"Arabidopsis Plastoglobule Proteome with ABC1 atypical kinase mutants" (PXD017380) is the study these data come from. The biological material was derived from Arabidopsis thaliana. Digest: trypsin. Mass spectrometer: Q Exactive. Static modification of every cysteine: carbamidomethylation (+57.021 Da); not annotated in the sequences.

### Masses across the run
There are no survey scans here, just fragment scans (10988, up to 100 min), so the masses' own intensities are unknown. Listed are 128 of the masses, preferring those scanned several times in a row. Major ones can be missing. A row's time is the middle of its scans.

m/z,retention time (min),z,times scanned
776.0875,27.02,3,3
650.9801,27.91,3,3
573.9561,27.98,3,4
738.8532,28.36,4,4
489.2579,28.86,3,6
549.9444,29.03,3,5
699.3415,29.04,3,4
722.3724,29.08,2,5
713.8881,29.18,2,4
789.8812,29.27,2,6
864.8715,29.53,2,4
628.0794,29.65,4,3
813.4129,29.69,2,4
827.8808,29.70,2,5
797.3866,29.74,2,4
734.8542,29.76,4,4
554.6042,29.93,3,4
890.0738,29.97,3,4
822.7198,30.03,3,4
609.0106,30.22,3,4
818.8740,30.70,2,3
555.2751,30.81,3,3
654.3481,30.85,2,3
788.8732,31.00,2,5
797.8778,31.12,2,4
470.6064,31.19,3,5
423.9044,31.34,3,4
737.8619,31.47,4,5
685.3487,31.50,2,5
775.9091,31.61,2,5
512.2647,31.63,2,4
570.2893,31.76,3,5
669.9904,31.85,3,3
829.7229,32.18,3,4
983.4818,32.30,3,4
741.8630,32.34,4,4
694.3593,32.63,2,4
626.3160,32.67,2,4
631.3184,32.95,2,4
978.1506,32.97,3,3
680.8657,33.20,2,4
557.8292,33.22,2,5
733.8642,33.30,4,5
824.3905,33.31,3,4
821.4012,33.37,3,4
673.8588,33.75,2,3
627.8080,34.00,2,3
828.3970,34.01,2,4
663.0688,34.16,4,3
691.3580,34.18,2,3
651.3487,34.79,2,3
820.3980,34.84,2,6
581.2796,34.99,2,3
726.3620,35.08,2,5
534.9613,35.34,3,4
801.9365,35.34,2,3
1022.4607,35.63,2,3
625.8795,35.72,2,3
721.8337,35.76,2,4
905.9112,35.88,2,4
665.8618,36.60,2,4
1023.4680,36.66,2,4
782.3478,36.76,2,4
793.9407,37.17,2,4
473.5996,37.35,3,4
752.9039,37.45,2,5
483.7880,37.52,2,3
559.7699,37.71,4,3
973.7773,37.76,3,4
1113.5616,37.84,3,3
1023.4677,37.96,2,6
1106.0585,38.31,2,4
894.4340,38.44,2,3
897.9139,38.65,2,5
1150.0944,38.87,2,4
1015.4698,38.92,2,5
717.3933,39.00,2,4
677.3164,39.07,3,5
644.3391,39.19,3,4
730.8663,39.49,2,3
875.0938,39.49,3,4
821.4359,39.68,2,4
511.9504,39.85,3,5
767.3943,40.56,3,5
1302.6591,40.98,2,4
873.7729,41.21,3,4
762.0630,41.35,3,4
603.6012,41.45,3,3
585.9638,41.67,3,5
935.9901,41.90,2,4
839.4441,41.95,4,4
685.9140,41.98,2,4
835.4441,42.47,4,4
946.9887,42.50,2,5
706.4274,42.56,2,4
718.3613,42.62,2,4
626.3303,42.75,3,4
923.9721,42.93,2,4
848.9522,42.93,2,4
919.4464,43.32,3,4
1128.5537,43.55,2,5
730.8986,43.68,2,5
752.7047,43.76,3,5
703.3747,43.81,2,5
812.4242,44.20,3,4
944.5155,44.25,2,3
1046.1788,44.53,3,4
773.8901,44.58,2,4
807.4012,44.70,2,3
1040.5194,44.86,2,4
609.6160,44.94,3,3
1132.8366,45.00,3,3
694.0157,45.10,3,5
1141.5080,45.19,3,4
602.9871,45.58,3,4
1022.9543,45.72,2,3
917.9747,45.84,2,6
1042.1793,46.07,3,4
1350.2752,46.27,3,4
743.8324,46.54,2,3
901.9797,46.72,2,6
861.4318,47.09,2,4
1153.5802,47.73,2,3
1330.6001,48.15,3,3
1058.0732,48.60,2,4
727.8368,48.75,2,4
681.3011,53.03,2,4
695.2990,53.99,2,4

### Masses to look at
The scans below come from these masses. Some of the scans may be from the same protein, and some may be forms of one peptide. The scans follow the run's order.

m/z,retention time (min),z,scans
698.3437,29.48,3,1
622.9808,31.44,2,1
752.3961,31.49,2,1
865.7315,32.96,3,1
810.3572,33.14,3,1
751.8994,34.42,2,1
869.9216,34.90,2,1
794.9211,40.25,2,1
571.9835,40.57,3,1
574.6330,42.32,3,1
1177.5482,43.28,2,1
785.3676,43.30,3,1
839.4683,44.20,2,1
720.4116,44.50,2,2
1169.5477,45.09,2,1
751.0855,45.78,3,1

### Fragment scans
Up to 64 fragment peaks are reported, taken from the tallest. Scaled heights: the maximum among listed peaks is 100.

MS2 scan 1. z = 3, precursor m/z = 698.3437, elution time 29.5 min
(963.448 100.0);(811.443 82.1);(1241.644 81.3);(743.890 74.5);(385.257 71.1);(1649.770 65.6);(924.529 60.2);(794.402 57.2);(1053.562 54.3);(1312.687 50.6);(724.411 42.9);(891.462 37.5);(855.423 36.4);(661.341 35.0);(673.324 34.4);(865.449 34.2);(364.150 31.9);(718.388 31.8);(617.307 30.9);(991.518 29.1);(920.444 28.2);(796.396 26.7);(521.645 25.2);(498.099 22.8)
Top candidate: AYEAATSSASTELSTTHPIR, probability 99%
Peak assignments:
364.150,b3
385.257,y3
724.411,y6
743.890,y14++
794.402,y15++
811.443,y7
865.449,y17++
924.529,y8
1053.562,y9
1241.644,y11
1312.687,y12

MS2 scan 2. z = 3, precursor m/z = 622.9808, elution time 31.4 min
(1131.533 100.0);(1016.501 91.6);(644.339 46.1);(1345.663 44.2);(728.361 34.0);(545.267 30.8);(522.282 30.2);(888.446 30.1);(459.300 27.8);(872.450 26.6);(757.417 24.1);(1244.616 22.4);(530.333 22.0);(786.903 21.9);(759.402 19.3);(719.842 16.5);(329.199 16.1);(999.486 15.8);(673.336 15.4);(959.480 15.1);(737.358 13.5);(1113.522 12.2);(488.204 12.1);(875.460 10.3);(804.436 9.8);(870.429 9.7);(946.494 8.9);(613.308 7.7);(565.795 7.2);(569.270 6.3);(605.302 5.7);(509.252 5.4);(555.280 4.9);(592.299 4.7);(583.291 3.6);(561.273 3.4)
Top candidate: FFVQTNLEENDAPSKK, probability 99%
Peak assignments:
509.252,y9++
530.333,y5
565.795,y10++
673.336,y12++
728.361,y13-H2O++
737.358,b6
759.402,y7
786.903,y14++
870.429,y8-H2O
888.446,y8
999.486,y9-H2O
1244.616,y11
1345.663,y12
Apparently also in the isolation window: IDGSDIVSEGPR (2+), giving b5 488.204, y5 545.267, y6 644.339, y8 872.450, y9 959.480, y10 1016.501, y11 1131.533

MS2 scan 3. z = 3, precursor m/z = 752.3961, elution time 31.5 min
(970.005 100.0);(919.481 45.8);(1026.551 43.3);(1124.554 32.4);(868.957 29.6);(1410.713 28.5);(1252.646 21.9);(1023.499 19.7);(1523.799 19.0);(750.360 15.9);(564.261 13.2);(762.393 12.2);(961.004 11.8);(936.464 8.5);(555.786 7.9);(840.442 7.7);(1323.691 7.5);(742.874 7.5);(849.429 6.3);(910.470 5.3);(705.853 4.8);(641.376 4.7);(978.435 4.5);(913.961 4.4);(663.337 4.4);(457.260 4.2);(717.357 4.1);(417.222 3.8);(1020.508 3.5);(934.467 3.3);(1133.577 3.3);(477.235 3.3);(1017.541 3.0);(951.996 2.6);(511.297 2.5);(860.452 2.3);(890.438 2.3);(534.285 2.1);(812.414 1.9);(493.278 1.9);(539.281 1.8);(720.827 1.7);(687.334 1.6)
Top candidate: AMITTGGVLSAKTSSVSVSNESK with an M+1 precursor, probability 99%
Peak assignments:
417.222,b4
477.235,y4
564.261,y5
663.337,y6
705.853,y14++
750.360,y7
762.393,y15++
840.442,y17++
849.429,y8
860.452,y18-NH3++
868.957,y18++
910.470,y19-H2O++
919.481,y19++
936.464,y9
961.004,y20-H2O++
970.005,y20++
1017.541,y21-H2O++
1023.499,y10
1026.551,y21++
1124.554,y11
1252.646,y12
1323.691,y13
1410.713,y14
1523.799,y15

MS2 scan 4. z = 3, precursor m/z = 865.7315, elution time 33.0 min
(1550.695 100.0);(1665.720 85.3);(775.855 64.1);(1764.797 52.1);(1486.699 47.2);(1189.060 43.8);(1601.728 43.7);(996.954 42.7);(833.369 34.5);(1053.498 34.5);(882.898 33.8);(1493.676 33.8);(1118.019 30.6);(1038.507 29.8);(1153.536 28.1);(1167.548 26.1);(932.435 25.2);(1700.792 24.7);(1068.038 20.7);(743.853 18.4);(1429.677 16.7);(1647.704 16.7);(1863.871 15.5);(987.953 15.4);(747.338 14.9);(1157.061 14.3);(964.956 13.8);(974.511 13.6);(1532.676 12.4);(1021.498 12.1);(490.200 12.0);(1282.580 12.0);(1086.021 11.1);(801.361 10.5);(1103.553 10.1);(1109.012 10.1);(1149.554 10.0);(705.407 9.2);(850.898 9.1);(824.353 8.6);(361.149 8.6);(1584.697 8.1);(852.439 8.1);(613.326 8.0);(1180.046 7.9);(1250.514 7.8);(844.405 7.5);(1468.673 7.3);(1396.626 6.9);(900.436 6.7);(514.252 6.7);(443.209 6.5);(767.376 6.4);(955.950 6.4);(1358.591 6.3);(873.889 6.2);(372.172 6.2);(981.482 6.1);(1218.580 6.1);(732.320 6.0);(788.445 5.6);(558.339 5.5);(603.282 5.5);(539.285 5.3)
Top candidate: AM[Oxidation]AAEIEVVDGPNDEGEM[Oxidation]FTRPGK, probability 99%
Peak assignments:
361.149,b4
490.200,b5
539.285,b6-CH4SO
558.339,y5
603.282,b6
705.407,y6
732.320,b7
743.853,y14-CH4SO++
747.338,y13++
775.855,y14++
788.445,y7-CH4SO
801.361,y15-CH4SO++
824.353,y15-H2O++
833.369,y15++
850.898,y16-CH4SO++
852.439,y7
873.889,y16-H2O++
882.898,y16++
900.436,y17-CH4SO++
932.435,y17++
964.956,y18-CH4SO++
974.511,y9-CH4SO
981.482,y8
987.953,y18-H2O++
996.954,y18++
1021.498,y19-CH4SO++
1038.507,y9
1053.498,y19++
1086.021,y20-CH4SO++
1103.553,y10-CH4SO
1109.012,y20-H2O++
1118.019,y20++
1149.554,y10-H2O
1153.536,y21++
1157.061,y22-CH4SO++
1167.548,y10
1180.046,y22-H2O++
1189.060,y22++
1218.580,y11-CH4SO
1282.580,y11
1396.626,y12
1429.677,y13-CH4SO
1486.699,y14-CH4SO
1493.676,y13
1532.676,y14-H2O
1550.695,y14
1601.728,y15-CH4SO
1647.704,y15-H2O
1665.720,y15
1700.792,y16-CH4SO
1764.797,y16
1863.871,y17

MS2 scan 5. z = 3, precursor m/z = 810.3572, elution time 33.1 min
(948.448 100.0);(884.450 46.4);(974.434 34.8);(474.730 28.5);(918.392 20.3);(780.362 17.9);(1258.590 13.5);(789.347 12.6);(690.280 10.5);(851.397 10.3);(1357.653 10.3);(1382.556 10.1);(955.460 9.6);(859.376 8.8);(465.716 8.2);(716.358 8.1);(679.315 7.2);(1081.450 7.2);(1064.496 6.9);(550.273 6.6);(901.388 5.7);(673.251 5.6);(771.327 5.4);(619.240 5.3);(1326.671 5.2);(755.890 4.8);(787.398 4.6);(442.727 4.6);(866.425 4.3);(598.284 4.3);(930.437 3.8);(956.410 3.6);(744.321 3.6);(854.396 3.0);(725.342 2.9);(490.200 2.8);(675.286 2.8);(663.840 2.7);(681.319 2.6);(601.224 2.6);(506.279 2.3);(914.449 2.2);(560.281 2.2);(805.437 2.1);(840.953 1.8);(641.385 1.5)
Top candidate: M[Oxidation]LNDEAVEYEDGVPATEAQM[Oxidation]GK, probability 99%
Peak assignments:
442.727,y9-CH4SO++
465.716,y9-H2O++
474.730,y9++
490.200,b4
550.273,y5
598.284,internal PATEAQ
601.224,b5-H2O
619.240,b5
673.251,b6-NH3
679.315,y6
690.280,b6
716.358,y7-CH4SO
771.327,b7-H2O
780.362,y7
787.398,y8-CH4SO
789.347,b7
851.397,y8
854.396,b8-CH4SO
884.450,y9-CH4SO
918.392,b8
930.437,y9-H2O
948.448,y9
1081.450,b9
1382.556,b12

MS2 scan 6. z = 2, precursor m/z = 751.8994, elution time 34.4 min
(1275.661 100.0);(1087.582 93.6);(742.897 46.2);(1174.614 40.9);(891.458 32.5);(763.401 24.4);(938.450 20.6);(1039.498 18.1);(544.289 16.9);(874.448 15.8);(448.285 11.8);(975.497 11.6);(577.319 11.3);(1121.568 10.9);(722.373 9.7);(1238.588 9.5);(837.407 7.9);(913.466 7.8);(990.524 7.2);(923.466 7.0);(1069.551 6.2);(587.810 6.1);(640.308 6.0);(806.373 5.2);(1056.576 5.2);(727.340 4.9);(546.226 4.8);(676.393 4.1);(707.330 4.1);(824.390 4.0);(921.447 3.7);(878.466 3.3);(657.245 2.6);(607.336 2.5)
Top candidate: QVTSPVQWETTVK, probability 99%
Peak assignments:
544.289,y9++
577.319,y5
587.810,y10++
640.308,internal PVQWE
742.897,prec-H2O++
763.401,y6
891.458,y7
990.524,y8
1087.582,y9
1174.614,y10
1275.661,y11

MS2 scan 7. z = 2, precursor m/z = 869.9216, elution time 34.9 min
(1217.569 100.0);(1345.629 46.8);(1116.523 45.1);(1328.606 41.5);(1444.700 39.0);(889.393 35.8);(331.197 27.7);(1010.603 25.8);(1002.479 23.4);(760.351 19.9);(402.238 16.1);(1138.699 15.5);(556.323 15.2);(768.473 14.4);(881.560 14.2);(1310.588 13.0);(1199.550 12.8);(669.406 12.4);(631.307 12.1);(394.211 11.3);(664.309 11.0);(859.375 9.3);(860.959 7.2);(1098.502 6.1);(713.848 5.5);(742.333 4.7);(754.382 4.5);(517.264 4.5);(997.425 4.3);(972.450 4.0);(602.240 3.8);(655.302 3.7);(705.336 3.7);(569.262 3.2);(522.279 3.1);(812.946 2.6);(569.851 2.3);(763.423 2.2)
Against scan 2, the neutral mass is about 128.09 Da lighter. Moved by the same mass: scan 2's y5 to 402.238 (y4 here), y7 to 631.307 (y6 here), y8 to 760.351 (y7 here), y11 to 1116.523 (y10 here), y12 to 1217.569 (y11 here).
Top candidate: FFVQTNLEENDAPSK, probability 99%
Peak assignments:
331.197,y3
394.211,b3
402.238,y4
517.264,y5
522.279,b4
631.307,y6
664.309,y12-H2O++
713.848,y13-H2O++
742.333,y7-H2O
760.351,y7
889.393,y8
1002.479,y9
1098.502,y10-H2O
1116.523,y10
1199.550,y11-H2O
1217.569,y11
1328.606,y12-NH3
1345.629,y12
1444.700,y13
Apparently also in the isolation window: DVEEEKEIVLPNGIR (2+), giving y5 556.323, y6 669.406, y7 768.473, b7 859.375, y8 881.560, b8 972.450, y9 1010.603, y10 1138.699

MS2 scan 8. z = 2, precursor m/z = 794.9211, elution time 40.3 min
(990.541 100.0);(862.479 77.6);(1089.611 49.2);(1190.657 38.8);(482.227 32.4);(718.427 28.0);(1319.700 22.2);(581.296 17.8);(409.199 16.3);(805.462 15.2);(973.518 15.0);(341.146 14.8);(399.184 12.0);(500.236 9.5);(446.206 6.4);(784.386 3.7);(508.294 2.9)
Top candidate: [Acetyl]-VQETVQGSPLVYAR, probability 99%
Peak assignments:
399.184,b3
482.227,b4-H2O
500.236,b4
508.294,y4
581.296,b5-H2O
718.427,y6
784.386,b7
805.462,y7
862.479,y8
973.518,y9-NH3
990.541,y9
1089.611,y10
1190.657,y11
1319.700,y12

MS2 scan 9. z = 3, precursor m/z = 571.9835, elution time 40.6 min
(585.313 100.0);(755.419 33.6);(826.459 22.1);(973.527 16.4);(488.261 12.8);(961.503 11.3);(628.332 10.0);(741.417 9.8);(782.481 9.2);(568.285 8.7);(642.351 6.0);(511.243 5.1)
Top candidate: VASDGVVLFAGLPGQQR, probability 90%
Peak assignments:
488.261,y4
568.285,y5-NH3
585.313,y5
628.332,b7
741.417,b8
755.419,y7
826.459,y8
973.527,y9

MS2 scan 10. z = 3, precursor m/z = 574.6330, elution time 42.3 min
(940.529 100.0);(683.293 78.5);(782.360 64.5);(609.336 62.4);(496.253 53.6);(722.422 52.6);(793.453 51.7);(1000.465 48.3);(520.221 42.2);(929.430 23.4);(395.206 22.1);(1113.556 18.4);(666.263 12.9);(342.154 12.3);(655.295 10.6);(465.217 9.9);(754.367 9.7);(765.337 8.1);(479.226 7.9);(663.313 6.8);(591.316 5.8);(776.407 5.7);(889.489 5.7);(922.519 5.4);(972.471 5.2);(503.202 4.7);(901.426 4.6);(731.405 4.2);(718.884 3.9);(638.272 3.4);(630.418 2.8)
Top candidate: HNGPNYVFALLTGYR, probability 99%
Peak assignments:
342.154,b6++
395.206,y3
465.217,b8++
479.226,y4-NH3
496.253,y4
503.202,b5-NH3
520.221,b5
609.336,y5
655.295,a6
666.263,b6-NH3
683.293,b6
722.422,y6
754.367,a7
765.337,b7-NH3
782.360,b7
793.453,y7
922.519,y8-H2O
929.430,b8
940.529,y8
972.471,a9
1000.465,b9
1113.556,b10

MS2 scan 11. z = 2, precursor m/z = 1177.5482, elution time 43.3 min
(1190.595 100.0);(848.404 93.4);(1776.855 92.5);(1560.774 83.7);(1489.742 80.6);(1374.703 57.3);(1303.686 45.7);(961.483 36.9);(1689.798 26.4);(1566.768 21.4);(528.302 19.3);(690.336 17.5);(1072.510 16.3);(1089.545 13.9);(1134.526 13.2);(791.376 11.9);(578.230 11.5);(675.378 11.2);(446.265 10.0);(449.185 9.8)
Top candidate: VMAM[Oxidation]ESEADALTQIGTDELEGK, probability 50% or VM[Oxidation]AMESEADALTQIGTDELEGK, probability 50%
Too few site-determining ions to place the modification firmly.
Peak assignments (top candidate):
446.265,y4
449.185,b4
578.230,b5
690.336,y6
791.376,y7
848.404,y8
961.483,y9
1072.510,y10-NH3
1089.545,y10
1190.595,y11
1303.686,y12
1374.703,y13
1489.742,y14
1560.774,y15
1689.798,y16
1776.855,y17

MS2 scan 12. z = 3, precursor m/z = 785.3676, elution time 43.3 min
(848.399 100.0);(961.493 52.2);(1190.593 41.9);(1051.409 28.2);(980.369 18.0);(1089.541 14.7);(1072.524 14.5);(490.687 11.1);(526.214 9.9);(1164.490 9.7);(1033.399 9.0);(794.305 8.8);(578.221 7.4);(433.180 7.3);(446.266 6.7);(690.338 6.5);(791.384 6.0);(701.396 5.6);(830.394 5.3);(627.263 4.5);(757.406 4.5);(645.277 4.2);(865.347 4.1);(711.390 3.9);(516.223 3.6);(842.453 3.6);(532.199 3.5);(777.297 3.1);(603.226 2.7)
Top candidate: VMAM[Oxidation]ESEADALTQIGTDELEGK, probability 50% or VM[Oxidation]AMESEADALTQIGTDELEGK, probability 45%
Too few site-determining ions to place the modification firmly.
Peak assignments (top candidate):
446.266,y4
690.338,y6
791.384,y7
794.305,b7
830.394,y8-H2O
848.399,y8
865.347,b8
961.493,y9
980.369,b9
1033.399,b10-H2O
1051.409,b10
1072.524,y10-NH3
1089.541,y10
1164.490,b11
1190.593,y11

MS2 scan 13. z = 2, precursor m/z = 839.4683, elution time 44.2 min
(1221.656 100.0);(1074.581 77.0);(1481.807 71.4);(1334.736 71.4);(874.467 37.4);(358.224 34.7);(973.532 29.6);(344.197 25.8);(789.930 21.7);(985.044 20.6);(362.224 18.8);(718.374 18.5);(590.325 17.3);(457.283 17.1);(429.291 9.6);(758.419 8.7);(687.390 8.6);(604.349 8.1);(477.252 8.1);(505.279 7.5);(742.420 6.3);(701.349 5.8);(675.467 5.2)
Top candidate: unidentified

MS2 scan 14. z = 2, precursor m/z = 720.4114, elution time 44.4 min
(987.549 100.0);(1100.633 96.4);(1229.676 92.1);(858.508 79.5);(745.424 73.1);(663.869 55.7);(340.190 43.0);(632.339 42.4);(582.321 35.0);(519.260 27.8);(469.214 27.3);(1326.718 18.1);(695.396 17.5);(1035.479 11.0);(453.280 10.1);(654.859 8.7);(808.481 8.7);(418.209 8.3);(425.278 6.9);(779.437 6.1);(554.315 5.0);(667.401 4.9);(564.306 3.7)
Top candidate: LPELEILLTDGAR, probability 99%
Peak assignments:
340.190,b3
418.209,y4
519.260,y5
564.306,b5-H2O
582.321,b5
632.339,y6
654.859,y12-H2O++
663.869,y12++
667.401,a6
695.396,b6
745.424,y7
808.481,b7
858.508,y8
987.549,y9
1100.633,y10
1229.676,y11
1326.718,y12

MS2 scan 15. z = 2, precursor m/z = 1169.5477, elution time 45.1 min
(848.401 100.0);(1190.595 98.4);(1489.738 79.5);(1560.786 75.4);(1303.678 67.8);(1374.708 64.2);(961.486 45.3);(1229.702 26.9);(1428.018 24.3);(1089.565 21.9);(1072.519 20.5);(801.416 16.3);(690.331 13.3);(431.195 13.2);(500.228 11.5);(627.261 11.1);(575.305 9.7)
Top candidate: VMAMESEADALTQIGTDELEGK, probability 90%
Peak assignments:
575.305,y5
690.331,y6
848.401,y8
961.486,y9
1072.519,y10-NH3
1190.595,y11
1303.678,y12
1374.708,y13
1489.738,y14
1560.786,y15

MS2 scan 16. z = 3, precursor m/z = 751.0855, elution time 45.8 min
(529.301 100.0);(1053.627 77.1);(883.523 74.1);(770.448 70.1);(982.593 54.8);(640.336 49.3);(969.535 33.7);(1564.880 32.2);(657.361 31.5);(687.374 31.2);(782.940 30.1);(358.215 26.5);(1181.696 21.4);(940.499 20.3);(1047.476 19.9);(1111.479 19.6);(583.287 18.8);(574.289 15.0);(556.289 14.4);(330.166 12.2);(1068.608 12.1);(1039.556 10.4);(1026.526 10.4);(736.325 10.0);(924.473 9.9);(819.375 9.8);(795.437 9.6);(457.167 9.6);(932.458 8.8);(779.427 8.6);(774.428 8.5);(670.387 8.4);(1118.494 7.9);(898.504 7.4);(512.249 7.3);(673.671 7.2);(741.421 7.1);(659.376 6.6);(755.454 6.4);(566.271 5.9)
Top candidate: SELPFLPANTQAVILQPLGDK, probability 99%
Peak assignments:
330.166,b3
358.215,internal LPF
512.249,internal PANTQ
529.301,y5
574.289,b5
583.287,internal PANTQA
640.336,y6-NH3
657.361,y6
659.376,a6
687.374,b6
770.448,y7
774.428,y15-NH3++
782.940,y15++
883.523,y8
982.593,y9
1053.627,y10
1181.696,y11
1564.880,y15

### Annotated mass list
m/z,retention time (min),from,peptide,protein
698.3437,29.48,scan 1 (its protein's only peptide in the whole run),AYEAATSSASTELSTTHPIR,GRF11 (rests on one peptide)
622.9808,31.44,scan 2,FFVQTNLEENDAPSKK,CGR2
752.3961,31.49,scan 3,AMITTGGVLSAKTSSVSVSNESK with an M+1 precursor,hypothetical protein (A0A178UAG3)
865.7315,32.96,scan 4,AM[Oxidation]AAEIEVVDGPNDEGEM[Oxidation]FTRPGK,CYC1-1 (or a close relative)
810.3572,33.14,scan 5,M[Oxidation]LNDEAVEYEDGVPATEAQM[Oxidation]GK,CYC1-1
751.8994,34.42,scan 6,QVTSPVQWETTVK,hypothetical protein (A0A5S9X2M9)
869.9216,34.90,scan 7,FFVQTNLEENDAPSK,CGR2
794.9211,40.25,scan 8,[Acetyl]-VQETVQGSPLVYAR,PAP13
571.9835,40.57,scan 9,VASDGVVLFAGLPGQQR,CGR2
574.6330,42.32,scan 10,HNGPNYVFALLTGYR,CYC1-1
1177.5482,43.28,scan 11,VMAM[Oxidation]ESEADALTQIGTDELEGK (site uncertain),VIPP1
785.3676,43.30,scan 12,VMAM[Oxidation]ESEADALTQIGTDELEGK (site uncertain),VIPP1
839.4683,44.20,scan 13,unassigned,-
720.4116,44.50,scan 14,LPELEILLTDGAR,hypothetical protein (A0A178UAG3)
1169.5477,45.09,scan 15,VMAMESEADALTQIGTDELEGK,VIPP1
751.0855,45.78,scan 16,SELPFLPANTQAVILQPLGDK,CCB4

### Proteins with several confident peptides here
- Scans 2, 7 and 9: 3 peptides of Probable pectin methylesterase CGR2 (CGR2, Q9M2Y6). These scans cover residues 183-199 and 223-238 of its 261 residues.
- Scans 3 and 14: 2 peptides of hypothetical protein (AXX17_At5g34440, A0A178UAG3). These scans cover residues 147-159 and 190-212 of its 309 residues.
- Scans 4, 5 and 10: 3 peptides of Cytochrome c1 1, heme protein, mitochondrial (CYC1-1, Q9LK29). These scans cover residues 129-152, 187-201 and 229-250 of its 307 residues. 1 of the peptides could also come from a close relative.